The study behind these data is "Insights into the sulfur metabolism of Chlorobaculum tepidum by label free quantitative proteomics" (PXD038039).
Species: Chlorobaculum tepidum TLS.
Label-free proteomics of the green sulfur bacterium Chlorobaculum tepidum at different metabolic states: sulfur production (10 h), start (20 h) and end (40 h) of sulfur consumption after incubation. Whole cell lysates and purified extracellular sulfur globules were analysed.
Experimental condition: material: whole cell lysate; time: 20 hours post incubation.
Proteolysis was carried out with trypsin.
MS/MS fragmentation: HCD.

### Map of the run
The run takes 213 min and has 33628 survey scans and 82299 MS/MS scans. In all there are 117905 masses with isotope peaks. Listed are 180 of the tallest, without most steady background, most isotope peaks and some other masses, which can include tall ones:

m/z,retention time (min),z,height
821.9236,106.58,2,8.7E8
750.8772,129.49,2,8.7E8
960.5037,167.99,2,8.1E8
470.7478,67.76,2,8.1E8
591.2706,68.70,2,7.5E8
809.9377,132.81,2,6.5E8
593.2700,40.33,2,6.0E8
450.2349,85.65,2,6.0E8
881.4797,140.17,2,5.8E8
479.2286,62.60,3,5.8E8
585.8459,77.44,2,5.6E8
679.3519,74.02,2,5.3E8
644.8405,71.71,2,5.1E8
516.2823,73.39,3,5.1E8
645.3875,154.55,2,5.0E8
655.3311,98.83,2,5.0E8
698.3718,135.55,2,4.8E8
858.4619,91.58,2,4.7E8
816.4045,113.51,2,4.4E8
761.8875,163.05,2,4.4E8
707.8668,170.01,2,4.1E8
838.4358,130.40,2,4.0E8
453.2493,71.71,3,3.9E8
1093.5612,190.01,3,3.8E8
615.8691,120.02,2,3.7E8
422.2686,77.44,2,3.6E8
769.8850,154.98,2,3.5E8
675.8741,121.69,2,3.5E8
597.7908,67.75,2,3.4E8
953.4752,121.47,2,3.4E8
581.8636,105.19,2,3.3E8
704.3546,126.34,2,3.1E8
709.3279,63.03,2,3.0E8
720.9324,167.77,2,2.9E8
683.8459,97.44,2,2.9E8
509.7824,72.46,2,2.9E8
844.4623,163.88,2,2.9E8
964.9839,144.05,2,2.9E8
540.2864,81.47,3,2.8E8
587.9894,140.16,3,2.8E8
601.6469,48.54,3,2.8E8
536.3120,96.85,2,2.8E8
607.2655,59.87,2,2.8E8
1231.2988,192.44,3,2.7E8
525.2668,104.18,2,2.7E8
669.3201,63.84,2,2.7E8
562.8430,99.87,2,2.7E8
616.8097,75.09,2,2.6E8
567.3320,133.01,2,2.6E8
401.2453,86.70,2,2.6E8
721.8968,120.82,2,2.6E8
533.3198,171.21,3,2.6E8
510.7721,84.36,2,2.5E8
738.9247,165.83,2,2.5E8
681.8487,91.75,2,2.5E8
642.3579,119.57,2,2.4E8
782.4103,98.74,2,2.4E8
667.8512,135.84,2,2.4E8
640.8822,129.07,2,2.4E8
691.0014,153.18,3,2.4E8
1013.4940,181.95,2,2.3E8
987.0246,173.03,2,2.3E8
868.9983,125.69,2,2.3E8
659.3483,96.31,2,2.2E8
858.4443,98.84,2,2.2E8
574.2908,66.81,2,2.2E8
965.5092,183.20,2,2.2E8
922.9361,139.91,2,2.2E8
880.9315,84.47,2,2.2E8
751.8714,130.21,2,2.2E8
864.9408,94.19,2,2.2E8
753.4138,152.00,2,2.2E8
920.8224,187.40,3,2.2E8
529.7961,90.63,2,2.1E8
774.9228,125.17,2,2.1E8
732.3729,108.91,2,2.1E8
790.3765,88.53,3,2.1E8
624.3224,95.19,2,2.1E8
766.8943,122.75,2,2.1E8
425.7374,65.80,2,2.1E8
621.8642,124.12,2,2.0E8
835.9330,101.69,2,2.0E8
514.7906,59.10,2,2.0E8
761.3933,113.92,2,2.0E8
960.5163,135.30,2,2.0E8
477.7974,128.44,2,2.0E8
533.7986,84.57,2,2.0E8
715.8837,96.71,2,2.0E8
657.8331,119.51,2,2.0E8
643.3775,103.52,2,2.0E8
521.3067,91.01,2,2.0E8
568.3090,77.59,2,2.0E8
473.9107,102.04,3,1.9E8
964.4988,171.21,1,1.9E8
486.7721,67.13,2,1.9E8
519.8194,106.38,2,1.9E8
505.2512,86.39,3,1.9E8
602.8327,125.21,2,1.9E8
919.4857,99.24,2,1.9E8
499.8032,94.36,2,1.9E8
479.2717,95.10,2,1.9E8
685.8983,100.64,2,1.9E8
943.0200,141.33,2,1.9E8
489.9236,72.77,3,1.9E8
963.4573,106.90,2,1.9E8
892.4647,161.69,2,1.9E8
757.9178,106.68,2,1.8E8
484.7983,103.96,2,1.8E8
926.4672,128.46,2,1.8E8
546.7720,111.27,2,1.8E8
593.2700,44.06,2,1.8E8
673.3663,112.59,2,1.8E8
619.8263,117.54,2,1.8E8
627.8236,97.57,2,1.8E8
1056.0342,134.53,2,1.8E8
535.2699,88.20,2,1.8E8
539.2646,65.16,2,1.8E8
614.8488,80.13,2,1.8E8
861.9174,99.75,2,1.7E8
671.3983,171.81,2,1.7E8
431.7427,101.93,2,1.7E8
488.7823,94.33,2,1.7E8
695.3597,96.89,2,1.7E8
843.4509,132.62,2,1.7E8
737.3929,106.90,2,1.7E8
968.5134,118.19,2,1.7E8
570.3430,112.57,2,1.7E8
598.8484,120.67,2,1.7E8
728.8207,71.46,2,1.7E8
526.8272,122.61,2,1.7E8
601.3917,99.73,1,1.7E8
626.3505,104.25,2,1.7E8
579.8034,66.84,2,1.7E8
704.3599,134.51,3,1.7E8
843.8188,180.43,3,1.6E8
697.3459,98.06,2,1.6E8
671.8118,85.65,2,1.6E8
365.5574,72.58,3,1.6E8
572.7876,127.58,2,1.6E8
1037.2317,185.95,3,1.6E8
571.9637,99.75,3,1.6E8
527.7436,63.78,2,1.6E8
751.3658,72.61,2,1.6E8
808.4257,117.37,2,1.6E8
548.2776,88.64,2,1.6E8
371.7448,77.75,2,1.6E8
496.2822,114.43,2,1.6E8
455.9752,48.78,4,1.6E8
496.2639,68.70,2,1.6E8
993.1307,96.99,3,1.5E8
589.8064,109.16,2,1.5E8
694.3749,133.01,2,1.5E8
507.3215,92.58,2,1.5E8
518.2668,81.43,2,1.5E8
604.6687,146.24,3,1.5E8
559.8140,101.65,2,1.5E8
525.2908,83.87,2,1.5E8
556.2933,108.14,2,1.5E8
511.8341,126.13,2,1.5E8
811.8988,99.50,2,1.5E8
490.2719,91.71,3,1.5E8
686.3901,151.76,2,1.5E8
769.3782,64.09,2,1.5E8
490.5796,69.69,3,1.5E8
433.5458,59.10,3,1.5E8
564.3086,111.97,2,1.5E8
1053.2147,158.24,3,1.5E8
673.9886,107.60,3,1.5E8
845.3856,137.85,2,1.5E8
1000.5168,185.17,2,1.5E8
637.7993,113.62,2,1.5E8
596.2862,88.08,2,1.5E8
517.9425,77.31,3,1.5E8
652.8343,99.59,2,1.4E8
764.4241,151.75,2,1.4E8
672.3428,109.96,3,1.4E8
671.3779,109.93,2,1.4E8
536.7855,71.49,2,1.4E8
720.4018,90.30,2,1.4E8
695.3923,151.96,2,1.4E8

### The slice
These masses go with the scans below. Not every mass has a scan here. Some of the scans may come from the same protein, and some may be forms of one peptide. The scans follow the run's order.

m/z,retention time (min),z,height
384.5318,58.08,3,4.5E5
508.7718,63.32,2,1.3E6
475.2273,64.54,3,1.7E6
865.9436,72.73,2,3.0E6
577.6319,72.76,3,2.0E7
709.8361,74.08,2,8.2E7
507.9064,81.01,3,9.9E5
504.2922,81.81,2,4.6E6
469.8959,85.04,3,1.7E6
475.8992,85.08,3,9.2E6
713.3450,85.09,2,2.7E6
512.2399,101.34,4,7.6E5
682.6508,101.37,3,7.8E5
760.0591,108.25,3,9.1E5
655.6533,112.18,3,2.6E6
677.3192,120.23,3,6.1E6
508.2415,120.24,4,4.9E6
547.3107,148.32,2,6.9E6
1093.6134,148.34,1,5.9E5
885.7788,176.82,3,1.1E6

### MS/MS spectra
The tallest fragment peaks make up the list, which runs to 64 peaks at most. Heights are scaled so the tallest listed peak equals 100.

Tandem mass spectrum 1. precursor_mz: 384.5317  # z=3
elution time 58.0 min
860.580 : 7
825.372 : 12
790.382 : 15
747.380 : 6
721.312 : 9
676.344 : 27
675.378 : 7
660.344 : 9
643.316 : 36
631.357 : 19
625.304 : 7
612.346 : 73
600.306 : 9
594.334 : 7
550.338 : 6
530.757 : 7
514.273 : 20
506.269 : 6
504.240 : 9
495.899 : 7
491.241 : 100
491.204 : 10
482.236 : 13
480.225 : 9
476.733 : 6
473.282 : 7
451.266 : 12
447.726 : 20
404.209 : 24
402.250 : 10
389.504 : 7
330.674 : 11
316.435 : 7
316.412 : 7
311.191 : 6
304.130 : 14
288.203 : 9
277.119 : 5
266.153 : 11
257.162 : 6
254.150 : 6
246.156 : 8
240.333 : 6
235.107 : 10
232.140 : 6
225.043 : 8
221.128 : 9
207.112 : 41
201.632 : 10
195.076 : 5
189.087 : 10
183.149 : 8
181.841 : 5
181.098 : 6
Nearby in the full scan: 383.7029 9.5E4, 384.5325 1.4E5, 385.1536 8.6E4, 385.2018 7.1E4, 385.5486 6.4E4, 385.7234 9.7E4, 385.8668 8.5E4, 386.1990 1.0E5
Proposed peptide: GISSFEEARR
Estimated confidence: 99%
Protein: Single-stranded-DNA-specific exonuclease RecJ (recJ, Q8KFG6)
Annotation: {"y8++": 491.24, "y5-NH3": 643.32, "y6++": 404.21, "y7++": 447.73, "y4-NH3": 514.27, "y6-NH3": 790.38, "y8-H2O++": 482.24, "y4++": 266.15, "y5++": 330.67, "y3++": 201.63, "y5": 660.34}

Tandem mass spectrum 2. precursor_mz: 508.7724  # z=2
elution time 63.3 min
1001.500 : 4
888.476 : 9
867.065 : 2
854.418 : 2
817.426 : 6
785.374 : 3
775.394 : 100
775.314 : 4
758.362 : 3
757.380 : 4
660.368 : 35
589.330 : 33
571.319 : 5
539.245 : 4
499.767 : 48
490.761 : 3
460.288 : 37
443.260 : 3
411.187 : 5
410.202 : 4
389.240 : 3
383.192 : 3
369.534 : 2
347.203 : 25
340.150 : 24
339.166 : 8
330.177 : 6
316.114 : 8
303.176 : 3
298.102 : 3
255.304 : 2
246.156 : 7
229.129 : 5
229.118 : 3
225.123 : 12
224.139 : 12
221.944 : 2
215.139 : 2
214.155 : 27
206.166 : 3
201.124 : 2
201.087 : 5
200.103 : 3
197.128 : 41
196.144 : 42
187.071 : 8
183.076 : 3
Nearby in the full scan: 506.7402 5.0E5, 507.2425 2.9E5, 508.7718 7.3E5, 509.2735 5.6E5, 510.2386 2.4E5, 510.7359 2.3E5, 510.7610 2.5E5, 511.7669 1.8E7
Proposed peptide: QIDAEITAR
Estimated confidence: 99%
Protein: Single-stranded-DNA-specific exonuclease RecJ (recJ, Q8KFG6)
Annotation: {"y7": 775.39, "parent-H2O++": 499.77, "IT-H2O internal": 197.13, "y4": 460.29, "y6": 660.37, "y5": 589.33, "a2": 214.16, "y3": 347.20, "b3-NH3": 340.15, "b2-NH3": 225.12, "b2-H2O": 224.14, "y8": 888.48, "DA internal": 187.07, "DAE internal": 316.11, "b3-H2O": 339.17, "y2": 246.16, "y3-NH3": 330.18, "b4-NH3": 411.19, "AE internal": 201.09, "y2-NH3": 229.13, "y5-H2O": 571.32, "b5-H2O": 539.25, "y7-H2O": 757.38, "b4-H2O": 410.20, "AE-H2O internal": 183.08, "y4-NH3": 443.26, "y7-NH3": 758.36, "DAE-H2O internal": 298.10, "ID internal": 229.12, "ID-CO internal": 201.12, "IT internal": 215.14}

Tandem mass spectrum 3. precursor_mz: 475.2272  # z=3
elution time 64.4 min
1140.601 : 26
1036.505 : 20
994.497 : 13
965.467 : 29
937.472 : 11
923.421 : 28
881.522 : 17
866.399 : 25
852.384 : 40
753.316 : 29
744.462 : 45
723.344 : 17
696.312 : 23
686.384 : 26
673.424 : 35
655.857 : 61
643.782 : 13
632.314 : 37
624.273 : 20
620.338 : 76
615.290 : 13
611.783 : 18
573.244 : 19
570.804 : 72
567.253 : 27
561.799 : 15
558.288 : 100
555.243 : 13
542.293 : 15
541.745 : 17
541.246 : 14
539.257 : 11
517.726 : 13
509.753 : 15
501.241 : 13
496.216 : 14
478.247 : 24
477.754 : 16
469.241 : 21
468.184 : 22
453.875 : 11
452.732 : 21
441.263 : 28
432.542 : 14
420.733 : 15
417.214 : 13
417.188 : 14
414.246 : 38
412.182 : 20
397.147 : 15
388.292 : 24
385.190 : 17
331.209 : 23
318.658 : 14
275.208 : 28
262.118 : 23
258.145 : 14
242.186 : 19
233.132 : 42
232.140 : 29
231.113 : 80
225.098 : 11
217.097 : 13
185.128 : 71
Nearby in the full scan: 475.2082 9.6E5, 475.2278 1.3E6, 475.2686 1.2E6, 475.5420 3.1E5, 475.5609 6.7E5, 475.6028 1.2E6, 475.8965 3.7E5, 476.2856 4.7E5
Proposed peptide: [-18.0106]-EFFNAM[+15.9949]KPNAEK
Estimated confidence: 35%
Protein: Trigger factor (tig, Q8KB57), if the peptide is right
Annotation: {"y5": 558.29, "a2": 231.11, "y6": 686.38, "y8++": 452.73, "b5-H2O": 573.24, "y9-CH4SO++": 477.75, "y8-CH4SO++": 420.73, "y9++": 509.75, "y2-H2O": 258.15, "y7++": 417.21, "y9-NH3++": 501.24}

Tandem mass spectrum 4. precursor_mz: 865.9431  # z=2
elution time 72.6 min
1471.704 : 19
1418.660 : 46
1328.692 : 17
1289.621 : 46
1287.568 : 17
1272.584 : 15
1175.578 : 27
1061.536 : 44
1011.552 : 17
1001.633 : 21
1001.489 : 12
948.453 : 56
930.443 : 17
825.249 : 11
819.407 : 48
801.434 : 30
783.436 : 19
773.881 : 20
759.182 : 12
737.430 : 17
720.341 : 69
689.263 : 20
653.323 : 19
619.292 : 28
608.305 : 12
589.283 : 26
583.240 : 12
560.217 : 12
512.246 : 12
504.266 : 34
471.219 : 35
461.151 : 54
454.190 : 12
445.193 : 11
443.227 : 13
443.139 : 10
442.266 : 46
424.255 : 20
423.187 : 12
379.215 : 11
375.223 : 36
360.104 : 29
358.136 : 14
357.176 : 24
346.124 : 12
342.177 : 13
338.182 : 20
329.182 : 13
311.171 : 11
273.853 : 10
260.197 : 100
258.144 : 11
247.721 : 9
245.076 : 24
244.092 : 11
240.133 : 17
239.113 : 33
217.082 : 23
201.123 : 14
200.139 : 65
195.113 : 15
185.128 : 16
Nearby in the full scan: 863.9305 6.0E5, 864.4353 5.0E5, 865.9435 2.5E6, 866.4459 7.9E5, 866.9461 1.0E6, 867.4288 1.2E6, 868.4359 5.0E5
Proposed peptide: IAKENNLEVTDEDIK
Estimated confidence: 99%
Protein: Trigger factor (tig, Q8KB57)
Annotation: {"y2": 260.20, "y6": 720.34, "AK internal": 200.14, "y8": 948.45, "TDED internal": 461.15, "y7": 819.41, "b4": 442.27, "y11": 1289.62, "y12": 1418.66, "y9": 1061.54, "y3": 375.22, "ENNL internal": 471.22, "y4": 504.27, "DED internal": 360.10, "y5": 619.29, "y10": 1175.58, "NLE internal": 357.18, "DE internal": 245.08, "TD internal": 217.08, "y13++": 773.88, "b4-H2O": 424.26, "b6-NH3": 653.32, "b7": 783.44, "KE-H2O internal": 240.13, "b9": 1011.55, "y8-H2O": 930.44, "b2": 185.13, "y11-NH3": 1272.58, "VT internal": 201.12, "ENN internal": 358.14, "NNL internal": 342.18, "AKE internal": 329.18, "AKEN internal": 443.23, "TDE internal": 346.12, "EVTD internal": 445.19, "AKE-H2O internal": 311.17, "EN internal": 244.09, "KE internal": 258.14}

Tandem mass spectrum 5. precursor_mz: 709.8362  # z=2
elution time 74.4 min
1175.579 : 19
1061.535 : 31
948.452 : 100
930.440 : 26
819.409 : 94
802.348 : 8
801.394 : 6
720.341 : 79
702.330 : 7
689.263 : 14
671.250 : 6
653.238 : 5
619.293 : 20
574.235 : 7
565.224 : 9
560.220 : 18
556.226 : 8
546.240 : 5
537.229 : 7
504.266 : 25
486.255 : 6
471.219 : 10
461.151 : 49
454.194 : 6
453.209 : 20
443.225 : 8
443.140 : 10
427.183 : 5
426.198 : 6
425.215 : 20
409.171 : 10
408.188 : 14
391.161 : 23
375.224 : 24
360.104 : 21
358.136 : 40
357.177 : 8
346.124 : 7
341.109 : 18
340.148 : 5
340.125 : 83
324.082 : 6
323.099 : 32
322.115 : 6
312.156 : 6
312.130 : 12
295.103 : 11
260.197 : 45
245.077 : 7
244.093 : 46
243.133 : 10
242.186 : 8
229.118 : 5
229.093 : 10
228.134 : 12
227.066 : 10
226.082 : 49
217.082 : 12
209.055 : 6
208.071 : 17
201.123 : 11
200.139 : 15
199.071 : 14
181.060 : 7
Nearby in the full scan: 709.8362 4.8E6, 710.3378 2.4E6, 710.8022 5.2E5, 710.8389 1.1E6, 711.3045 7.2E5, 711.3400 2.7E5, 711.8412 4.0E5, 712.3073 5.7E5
Against scan 4, this peptide measures about 312.21 Da lighter. Recurring here: that scan's y3, y4, y5, y6, y7, y8, y9 and y10. Shifted by that mass: that scan's b7 to 471.22 (b4 here).
Proposed peptide: ENNLEVTDEDIK
Estimated confidence: 99%
Protein: Trigger factor (tig, Q8KB57)
Annotation: {"y8": 948.45, "y7": 819.41, "b3-H2O": 340.13, "y6": 720.34, "b2-H2O": 226.08, "TDED internal": 461.15, "b2": 244.09, "y2": 260.20, "b3": 358.14, "y9": 1061.54, "y8-H2O": 930.44, "y4": 504.27, "y3": 375.22, "DED internal": 360.10, "b4-H2O": 453.21, "y5": 619.29, "y10": 1175.58, "b3-NH3": 341.11, "NL-CO internal": 200.14, "TD-H2O internal": 199.07, "NL internal": 228.13, "TD internal": 217.08, "VT internal": 201.12, "b4": 471.22, "b2-NH3": 227.07, "LE internal": 243.13, "NN internal": 229.09, "a4": 443.23, "y2-H2O": 242.19, "NLE internal": 357.18, "y6-H2O": 702.33, "TDE internal": 346.12, "DE internal": 245.08, "y4-H2O": 486.26, "b4-NH3": 454.19, "y7-H2O": 801.39, "EV internal": 229.12}

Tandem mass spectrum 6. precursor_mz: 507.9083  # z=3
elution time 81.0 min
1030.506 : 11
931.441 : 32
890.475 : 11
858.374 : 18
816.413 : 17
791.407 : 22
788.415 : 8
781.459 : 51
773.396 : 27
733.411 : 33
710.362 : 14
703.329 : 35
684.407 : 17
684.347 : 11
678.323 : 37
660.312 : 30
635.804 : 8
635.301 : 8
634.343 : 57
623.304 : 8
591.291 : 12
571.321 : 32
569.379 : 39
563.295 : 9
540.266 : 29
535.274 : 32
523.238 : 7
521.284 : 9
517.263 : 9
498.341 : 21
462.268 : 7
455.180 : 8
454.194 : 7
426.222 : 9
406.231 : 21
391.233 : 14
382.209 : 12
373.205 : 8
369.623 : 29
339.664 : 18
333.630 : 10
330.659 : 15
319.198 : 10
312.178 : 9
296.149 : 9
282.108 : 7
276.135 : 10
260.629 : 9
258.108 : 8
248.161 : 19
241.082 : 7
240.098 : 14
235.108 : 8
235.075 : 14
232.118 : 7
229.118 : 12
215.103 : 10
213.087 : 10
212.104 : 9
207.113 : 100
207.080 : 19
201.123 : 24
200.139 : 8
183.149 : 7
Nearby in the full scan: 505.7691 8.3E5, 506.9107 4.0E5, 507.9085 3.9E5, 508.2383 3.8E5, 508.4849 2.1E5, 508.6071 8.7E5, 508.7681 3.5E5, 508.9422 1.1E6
Proposed peptide: SFQEVDLYNNHR
Estimated confidence: 99%
Protein: Potassium channel protein, putative (CT0121, Q8KG47)
Annotation: {"a2": 207.11, "y5": 703.33, "y7": 931.44, "y4": 540.27, "y6": 816.41, "y8": 1030.51, "y2": 312.18, "y3": 426.22, "b2": 235.11, "y10-H2O++ 13C": 635.80, "y10-H2O++": 635.30, "y4-NH3": 523.24}
Likely also present: M[+15.9949]SPDAPIIR (2+, m/z 508.27): b2 235.08, y4 498.34, y5 569.38, y6 684.41, y7 781.46

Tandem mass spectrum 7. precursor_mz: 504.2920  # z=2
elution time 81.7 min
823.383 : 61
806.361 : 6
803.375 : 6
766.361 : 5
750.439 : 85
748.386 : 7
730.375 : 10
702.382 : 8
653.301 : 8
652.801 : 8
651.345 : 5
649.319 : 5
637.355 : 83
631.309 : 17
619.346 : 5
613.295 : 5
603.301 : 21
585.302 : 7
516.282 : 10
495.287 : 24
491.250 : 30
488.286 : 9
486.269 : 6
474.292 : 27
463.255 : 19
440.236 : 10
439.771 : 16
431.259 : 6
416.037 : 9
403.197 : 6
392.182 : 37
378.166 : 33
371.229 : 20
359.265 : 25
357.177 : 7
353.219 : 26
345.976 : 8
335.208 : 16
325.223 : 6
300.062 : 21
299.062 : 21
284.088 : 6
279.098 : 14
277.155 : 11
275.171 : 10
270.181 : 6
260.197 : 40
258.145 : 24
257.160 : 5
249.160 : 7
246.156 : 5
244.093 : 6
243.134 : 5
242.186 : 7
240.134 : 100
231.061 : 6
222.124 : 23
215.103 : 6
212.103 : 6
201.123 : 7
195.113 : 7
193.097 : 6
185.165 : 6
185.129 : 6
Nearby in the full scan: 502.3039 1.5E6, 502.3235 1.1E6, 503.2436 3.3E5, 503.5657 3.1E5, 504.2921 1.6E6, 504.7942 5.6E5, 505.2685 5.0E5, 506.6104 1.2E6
Proposed peptide: EKIYDVIK
Estimated confidence: 99%
Protein: Trigger factor (tig, Q8KB57)
Annotation: {"b2-H2O": 240.13, "y6": 750.44, "y5": 637.36, "y2": 260.20, "IYD internal": 392.18, "YDV internal": 378.17, "IYDV internal": 491.25, "y4": 474.29, "b3-H2O": 353.22, "y3": 359.27, "parent-H2O++": 495.29, "b2": 258.15, "b3": 371.23, "b5-H2O": 631.31, "y7++": 439.77, "YD internal": 279.10, "IY internal": 277.16, "b6-H2O": 730.38, "b4-H2O": 516.28, "IY-CO internal": 249.16, "y2-H2O": 242.19, "b6": 748.39, "y7-NH3++": 431.26, "DV internal": 215.10, "b5": 649.32, "y5-H2O": 619.35}

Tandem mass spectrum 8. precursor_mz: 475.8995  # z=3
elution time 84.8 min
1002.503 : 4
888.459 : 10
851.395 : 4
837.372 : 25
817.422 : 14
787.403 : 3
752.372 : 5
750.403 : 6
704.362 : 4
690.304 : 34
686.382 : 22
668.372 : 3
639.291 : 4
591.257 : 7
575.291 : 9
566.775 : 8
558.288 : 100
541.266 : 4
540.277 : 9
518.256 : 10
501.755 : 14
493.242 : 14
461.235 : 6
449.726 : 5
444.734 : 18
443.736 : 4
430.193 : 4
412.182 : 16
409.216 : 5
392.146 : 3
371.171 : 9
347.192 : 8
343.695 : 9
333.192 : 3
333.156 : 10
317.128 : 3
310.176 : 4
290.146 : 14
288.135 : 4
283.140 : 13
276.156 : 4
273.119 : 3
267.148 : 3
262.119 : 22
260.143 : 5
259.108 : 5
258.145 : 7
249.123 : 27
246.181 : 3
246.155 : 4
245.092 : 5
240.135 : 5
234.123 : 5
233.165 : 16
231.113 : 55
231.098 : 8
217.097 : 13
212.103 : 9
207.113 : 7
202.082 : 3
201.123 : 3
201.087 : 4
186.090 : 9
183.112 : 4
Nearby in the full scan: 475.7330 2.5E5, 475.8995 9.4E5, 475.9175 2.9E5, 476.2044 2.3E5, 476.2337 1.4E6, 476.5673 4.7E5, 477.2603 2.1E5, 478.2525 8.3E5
Proposed peptide: EFFNAMKPNAEK
Estimated confidence: 99%
Protein: Trigger factor (tig, Q8KB57)
Annotation: {"y5": 558.29, "a2": 249.12, "FN internal": 262.12, "y6": 686.38, "y8++": 444.73, "PNAE internal": 412.18, "y9-NH3++": 493.24, "y7": 817.42, "y9++": 501.76, "PNA internal": 283.14, "y8": 888.46, "FNA internal": 333.16, "y10++": 575.29, "y5-H2O": 540.28, "PN internal": 212.10, "y6++": 343.70, "y3": 347.19, "y2-H2O": 258.15, "b5-H2O": 591.26, "y4": 461.24, "b2-H2O": 259.11, "MK internal": 260.14, "y7++": 409.22, "FN-CO internal": 234.12, "y2": 276.16, "y9": 1002.50, "y5-NH3": 541.27, "AE internal": 201.09, "NAM internal": 317.13, "y6-H2O": 668.37}

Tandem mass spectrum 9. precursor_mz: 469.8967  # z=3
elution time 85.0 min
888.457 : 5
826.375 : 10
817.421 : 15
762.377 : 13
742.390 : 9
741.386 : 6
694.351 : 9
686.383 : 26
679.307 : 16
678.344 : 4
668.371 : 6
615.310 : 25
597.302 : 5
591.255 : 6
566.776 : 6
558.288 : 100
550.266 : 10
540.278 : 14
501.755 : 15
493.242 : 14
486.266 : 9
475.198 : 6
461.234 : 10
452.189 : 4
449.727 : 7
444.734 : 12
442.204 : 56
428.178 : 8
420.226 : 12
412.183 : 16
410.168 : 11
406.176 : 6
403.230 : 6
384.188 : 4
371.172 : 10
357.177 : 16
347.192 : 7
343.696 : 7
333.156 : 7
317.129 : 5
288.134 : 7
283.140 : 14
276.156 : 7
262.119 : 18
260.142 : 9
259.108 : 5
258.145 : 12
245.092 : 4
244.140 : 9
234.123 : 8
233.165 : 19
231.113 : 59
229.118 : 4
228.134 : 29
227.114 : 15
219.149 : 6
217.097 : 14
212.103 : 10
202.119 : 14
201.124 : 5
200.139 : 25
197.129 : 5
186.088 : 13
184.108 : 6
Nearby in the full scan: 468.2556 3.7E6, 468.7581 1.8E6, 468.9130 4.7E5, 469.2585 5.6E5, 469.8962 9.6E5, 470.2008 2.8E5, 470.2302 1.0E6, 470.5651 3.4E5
Compared with scan 8, the neutral mass is about 18.01 Da lighter. Recurring here: scan 8's y4, y5, y6, y6++, y7, y8, y8++ and y9++.
Proposed peptide: [-18.0106]-EFFNAMKPNAEK
Estimated confidence: 70%
Protein: Trigger factor (tig, Q8KB57), if the peptide is right
Annotation: {"y5": 558.29, "a2": 231.11, "y6": 686.38, "PNAE internal": 412.18, "y7": 817.42, "y9++": 501.76, "y9-NH3++": 493.24, "y5-H2O": 540.28, "PNA internal": 283.14, "y2-H2O": 258.15, "y8++": 444.73, "y4": 461.23, "FNA internal": 333.16, "y6++": 343.70, "y3": 347.19, "y2": 276.16, "b5": 591.26, "b3": 406.18, "y6-H2O": 668.37, "y8": 888.46, "NAM internal": 317.13, "b2": 259.11}

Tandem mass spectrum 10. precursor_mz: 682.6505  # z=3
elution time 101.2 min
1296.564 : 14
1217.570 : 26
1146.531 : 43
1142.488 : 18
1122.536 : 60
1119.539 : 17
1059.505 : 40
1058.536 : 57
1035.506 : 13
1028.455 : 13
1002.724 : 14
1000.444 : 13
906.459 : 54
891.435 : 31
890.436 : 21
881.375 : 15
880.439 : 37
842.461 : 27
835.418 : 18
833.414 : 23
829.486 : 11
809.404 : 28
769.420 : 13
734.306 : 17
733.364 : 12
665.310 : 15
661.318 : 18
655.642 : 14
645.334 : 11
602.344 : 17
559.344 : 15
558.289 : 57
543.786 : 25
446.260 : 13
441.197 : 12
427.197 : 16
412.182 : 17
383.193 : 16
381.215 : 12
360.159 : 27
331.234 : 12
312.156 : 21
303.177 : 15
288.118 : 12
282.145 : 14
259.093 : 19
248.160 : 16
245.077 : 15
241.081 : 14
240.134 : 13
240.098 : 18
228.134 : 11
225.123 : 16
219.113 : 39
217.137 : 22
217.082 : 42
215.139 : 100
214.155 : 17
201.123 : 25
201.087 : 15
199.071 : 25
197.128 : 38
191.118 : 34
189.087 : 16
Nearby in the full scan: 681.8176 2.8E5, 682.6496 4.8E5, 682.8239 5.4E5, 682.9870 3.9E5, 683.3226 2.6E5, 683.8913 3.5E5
Proposed peptide: GFDEREFFNAM[+15.9949]KPNAEK
Estimated confidence: 90%
Protein: Trigger factor (tig, Q8KB57)
Annotation: {"y5": 558.29, "y7": 833.41, "parent-CH4SO+++": 661.32, "b9": 1142.49, "b6": 734.31, "b7": 881.38, "b11-CH4SO": 1296.56, "y7-CH4SO": 769.42, "b8": 1028.46, "a8": 1000.44, "b7++": 441.20}
Likely also present: EISEAEM[+15.9949]LDAIK (2+, m/z 682.83): y3 331.23, y4 446.26, y5 559.34, y7 835.42, y8 906.46, y9 1035.51, y10 1122.54

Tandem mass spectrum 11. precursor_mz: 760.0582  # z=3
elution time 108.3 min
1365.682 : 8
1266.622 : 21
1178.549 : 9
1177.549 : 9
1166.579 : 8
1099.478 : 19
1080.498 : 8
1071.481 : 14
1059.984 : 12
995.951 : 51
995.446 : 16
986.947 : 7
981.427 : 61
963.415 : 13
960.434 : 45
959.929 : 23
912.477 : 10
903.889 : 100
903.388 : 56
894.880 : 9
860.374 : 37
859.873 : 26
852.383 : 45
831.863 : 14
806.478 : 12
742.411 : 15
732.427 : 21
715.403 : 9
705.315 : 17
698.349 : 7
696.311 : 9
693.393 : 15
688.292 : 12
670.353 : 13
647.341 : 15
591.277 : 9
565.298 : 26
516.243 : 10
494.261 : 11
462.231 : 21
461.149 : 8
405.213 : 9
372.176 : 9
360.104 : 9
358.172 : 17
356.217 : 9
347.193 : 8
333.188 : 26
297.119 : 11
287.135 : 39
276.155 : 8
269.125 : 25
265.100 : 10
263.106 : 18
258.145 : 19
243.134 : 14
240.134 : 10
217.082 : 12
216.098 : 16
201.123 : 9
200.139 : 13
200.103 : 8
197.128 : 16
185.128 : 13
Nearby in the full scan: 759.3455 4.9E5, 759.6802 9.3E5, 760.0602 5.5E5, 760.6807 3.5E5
Proposed peptide: IAKENNLEVTDEDIKAFAEK picked at isotope +1
Estimated confidence: 90%
Protein: Trigger factor (tig, Q8KB57)
Annotation: {"y5": 565.30, "y11": 1266.62, "y2-H2O": 258.15, "y6": 693.39, "b2": 185.13, "b6": 670.35, "y7": 806.48, "y4": 494.26, "b8": 912.48, "y12": 1365.68, "y3": 347.19, "y2": 276.16, "y18+++": 698.35}

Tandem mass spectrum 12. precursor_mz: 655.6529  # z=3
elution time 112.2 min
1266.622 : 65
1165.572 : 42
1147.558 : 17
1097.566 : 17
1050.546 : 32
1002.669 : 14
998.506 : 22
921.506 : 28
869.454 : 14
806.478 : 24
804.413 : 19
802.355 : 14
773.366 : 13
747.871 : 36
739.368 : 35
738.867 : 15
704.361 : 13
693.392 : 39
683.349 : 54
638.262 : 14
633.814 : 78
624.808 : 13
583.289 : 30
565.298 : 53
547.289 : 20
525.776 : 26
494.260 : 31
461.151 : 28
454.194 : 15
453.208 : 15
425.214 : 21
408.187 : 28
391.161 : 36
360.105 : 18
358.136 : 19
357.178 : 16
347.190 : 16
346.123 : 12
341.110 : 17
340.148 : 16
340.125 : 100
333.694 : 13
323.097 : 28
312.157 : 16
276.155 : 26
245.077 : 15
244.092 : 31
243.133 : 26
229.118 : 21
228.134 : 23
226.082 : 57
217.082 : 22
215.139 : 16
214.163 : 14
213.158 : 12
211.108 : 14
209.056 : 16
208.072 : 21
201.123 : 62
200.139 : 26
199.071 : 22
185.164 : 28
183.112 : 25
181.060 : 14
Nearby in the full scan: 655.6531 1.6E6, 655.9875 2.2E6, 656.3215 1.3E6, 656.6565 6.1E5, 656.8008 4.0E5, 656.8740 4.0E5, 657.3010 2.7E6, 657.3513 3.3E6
Against scan 5, the neutral mass is about 546.28 Da heavier. The peaks in common include that scan's b2 and b3. Moved by the same mass: that scan's y2 to 806.48 (y7 here), y3 to 921.51 (y8 here), y4 to 1050.55 (y9 here), y5 to 1165.57 (y10 here), y6 to 1266.62 (y11 here).
Proposed peptide: ENNLEVTDEDIKAFAEK
Estimated confidence: 99%
Protein: Trigger factor (tig, Q8KB57)
Annotation: {"b3-H2O": 340.13, "y11++": 633.81, "y11": 1266.62, "VT internal": 201.12, "b2-H2O": 226.08, "y12++": 683.35, "y5": 565.30, "y10": 1165.57, "y6": 693.39, "y13++": 747.87, "y9": 1050.55, "b2": 244.09, "y4": 494.26, "y10++": 583.29, "TDED internal": 461.15, "y8": 921.51, "KA internal": 200.14, "LE internal": 243.13, "y2": 276.16, "y9++": 525.78, "VT-H2O internal": 183.11, "y7": 806.48, "NL internal": 228.13, "TD internal": 217.08, "TD-H2O internal": 199.07, "EV internal": 229.12, "y5-H2O": 547.29, "b3": 358.14, "y14++": 804.41, "DED internal": 360.11, "y10-H2O": 1147.56, "b3-NH3": 341.11, "y3": 347.19, "LE-CO internal": 215.14, "NLE internal": 357.18, "y13-H2O++": 738.87, "DE internal": 245.08, "b4-H2O": 453.21, "b4-NH3": 454.19, "EV-H2O internal": 211.11, "y11-H2O++": 624.81, "TDE internal": 346.12}

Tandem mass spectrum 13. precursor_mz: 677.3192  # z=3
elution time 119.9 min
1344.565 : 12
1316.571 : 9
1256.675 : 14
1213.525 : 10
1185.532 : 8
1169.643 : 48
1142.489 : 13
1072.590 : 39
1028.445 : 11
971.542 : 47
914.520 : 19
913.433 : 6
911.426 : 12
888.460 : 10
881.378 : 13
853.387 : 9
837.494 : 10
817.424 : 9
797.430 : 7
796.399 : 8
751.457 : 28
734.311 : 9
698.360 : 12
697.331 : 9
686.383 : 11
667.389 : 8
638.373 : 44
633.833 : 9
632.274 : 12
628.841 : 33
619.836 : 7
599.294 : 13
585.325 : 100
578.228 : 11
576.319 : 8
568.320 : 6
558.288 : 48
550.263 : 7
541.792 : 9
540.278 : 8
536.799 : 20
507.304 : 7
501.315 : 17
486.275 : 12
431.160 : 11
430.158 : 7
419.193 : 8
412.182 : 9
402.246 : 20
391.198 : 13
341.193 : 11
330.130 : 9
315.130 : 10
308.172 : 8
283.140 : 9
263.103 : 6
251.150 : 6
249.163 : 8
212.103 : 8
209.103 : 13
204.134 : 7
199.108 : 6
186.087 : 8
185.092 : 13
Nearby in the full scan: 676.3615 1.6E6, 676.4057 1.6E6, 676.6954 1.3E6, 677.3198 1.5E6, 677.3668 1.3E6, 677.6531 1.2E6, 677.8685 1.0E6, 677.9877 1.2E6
Compared with scan 10, this peptide measures about 15.99 Da lighter. Shared peaks include that scan's b6, b7, b8, b9 and y5. Moved by the same mass: scan 10's y7 to 817.42.
Proposed peptide: GFDEREFFNAMKPNAEK
Estimated confidence: 99%
Protein: Trigger factor (tig, Q8KB57)
Annotation: {"y5": 558.29, "b7": 881.38, "b9": 1142.49, "b11": 1344.57, "b8": 1028.45, "b4-H2O": 431.16, "y6": 686.38, "b10": 1213.53, "y8": 888.46, "a11": 1316.57, "b6": 734.31, "a7": 853.39, "y7": 817.42, "y5-H2O": 540.28, "a10": 1185.53, "y15++": 913.43}
Likely also present: AHVQYVVTEYGIVNLHGK (3+, m/z 676.36): y2 204.13, b2 209.10, b3 308.17, y3 341.19, y5 568.32, b5 599.29, y6 667.39, b6 698.36, b7 797.43, y8 837.49

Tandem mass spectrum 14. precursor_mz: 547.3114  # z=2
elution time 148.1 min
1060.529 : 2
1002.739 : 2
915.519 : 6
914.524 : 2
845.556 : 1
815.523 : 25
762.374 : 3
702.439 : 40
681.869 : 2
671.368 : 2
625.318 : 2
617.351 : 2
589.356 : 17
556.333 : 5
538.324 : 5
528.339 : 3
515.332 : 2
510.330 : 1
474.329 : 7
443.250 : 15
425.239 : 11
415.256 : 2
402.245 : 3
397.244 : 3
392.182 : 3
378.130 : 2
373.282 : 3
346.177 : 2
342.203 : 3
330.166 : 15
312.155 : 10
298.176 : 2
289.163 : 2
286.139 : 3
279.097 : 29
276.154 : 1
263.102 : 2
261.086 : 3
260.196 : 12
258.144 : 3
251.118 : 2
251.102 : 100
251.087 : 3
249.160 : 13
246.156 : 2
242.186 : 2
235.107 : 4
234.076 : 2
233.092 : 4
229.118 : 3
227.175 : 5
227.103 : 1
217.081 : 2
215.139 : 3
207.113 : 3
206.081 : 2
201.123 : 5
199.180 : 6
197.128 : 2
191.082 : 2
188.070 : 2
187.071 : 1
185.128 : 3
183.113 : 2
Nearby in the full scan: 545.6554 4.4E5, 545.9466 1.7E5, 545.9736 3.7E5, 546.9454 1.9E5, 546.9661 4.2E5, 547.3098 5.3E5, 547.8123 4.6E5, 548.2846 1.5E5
Proposed peptide: DYIIDTILK
Estimated confidence: 99%
Protein: Trigger factor (tig, Q8KB57)
Annotation: {"a2": 251.10, "y6": 702.44, "b2": 279.10, "y7": 815.52, "y5": 589.36, "IDT internal": 330.17, "IIDT internal": 443.25, "y2": 260.20, "IDT-H2O internal": 312.16, "y4": 474.33, "II-CO internal": 199.18, "ID-CO internal": 201.12, "II internal": 227.18, "ID internal": 229.12, "b3": 392.18, "TI internal": 215.14, "b2-H2O": 261.09, "IID internal": 342.20, "y3": 373.28, "DT internal": 217.08, "TI-H2O internal": 197.13, "y2-H2O": 242.19}

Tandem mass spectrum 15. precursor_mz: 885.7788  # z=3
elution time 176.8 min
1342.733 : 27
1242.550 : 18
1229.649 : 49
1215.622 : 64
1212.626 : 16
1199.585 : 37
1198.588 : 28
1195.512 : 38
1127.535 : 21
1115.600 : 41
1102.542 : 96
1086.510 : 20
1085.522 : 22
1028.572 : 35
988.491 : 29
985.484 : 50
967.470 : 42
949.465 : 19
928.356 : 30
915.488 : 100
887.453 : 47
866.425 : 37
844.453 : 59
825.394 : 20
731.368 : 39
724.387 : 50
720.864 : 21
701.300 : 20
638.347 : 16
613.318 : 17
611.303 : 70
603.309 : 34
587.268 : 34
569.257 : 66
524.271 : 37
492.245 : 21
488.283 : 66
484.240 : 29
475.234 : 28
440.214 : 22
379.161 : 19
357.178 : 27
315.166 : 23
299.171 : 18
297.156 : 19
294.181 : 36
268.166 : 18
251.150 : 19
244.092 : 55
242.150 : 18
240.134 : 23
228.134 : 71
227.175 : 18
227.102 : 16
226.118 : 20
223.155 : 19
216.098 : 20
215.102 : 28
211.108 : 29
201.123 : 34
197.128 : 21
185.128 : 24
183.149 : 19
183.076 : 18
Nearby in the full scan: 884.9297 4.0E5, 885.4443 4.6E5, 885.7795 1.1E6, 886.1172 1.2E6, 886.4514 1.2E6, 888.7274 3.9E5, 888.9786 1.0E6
Proposed peptide: EAEKEPSLTVDQLLNTYLSTEFK
Estimated confidence: 90%
Protein: Trigger factor (tig, Q8KB57)
Annotation: {"y9": 1102.54, "LN internal": 228.13, "y5": 611.30, "b5-H2O": 569.26, "y10": 1215.62, "DQ internal": 244.09, "b9": 985.48, "y6": 724.39, "y7": 887.45, "b9-H2O": 967.47, "b11": 1199.59, "b8-H2O": 866.43, "y4": 524.27, "y2": 294.18, "b5": 587.27, "SL internal": 201.12, "b9-H2O++": 484.24, "y8": 988.49, "VD internal": 215.10, "DQL internal": 357.18, "b4-H2O": 440.21, "y9-NH3": 1085.52, "LNTY internal": 492.25, "b13++": 720.86, "NT internal": 216.10, "NTY internal": 379.16, "LL internal": 227.18, "b2-H2O": 183.08, "QL internal": 242.15, "PSLTVD internal": 613.32, "EP internal": 227.10}

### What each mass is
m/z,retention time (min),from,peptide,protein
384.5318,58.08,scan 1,GISSFEEARR,recJ
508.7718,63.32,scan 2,QIDAEITAR,recJ
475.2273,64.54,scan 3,[-18.0106]-EFFNAM[+15.9949]KPNAEK (only a guess),"tig, if the peptide is right"
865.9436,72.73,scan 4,IAKENNLEVTDEDIK,tig
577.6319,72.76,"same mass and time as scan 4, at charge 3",IAKENNLEVTDEDIK,tig
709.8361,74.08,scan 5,ENNLEVTDEDIK,tig
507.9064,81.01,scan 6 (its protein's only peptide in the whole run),SFQEVDLYNNHR,"Potassium channel protein, putative (Q8KG47) (rests on one peptide)"
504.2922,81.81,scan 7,EKIYDVIK,tig
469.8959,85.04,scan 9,[-18.0106]-EFFNAMKPNAEK (uncertain),"tig, if the peptide is right"
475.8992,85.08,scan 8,EFFNAMKPNAEK,tig
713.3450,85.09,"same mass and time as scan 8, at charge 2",EFFNAMKPNAEK,tig
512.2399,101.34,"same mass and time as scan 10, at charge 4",GFDEREFFNAM[+15.9949]KPNAEK,tig
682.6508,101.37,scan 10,GFDEREFFNAM[+15.9949]KPNAEK,tig
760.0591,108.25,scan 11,IAKENNLEVTDEDIKAFAEK picked at isotope +1,tig
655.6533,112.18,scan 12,ENNLEVTDEDIKAFAEK,tig
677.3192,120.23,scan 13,GFDEREFFNAMKPNAEK,tig
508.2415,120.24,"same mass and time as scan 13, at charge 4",GFDEREFFNAMKPNAEK,tig
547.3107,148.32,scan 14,DYIIDTILK,tig
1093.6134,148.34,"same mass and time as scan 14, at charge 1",DYIIDTILK,tig
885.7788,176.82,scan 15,EAEKEPSLTVDQLLNTYLSTEFK,tig

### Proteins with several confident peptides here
- Scans 1 and 2: 2 peptides of Single-stranded-DNA-specific exonuclease RecJ (recJ, Q8KFG6). These scans cover residues 37-46 and 326-334 of its 568 residues.
- Scans 4, 5, 7, 8, 10, 11, 12, 13, 14 and 15: 9 peptides of Trigger factor (tig, Q8KB57). These scans cover residues 324-340 and 351-410 of its 426 residues. Scans 3 and 9 may belong here too.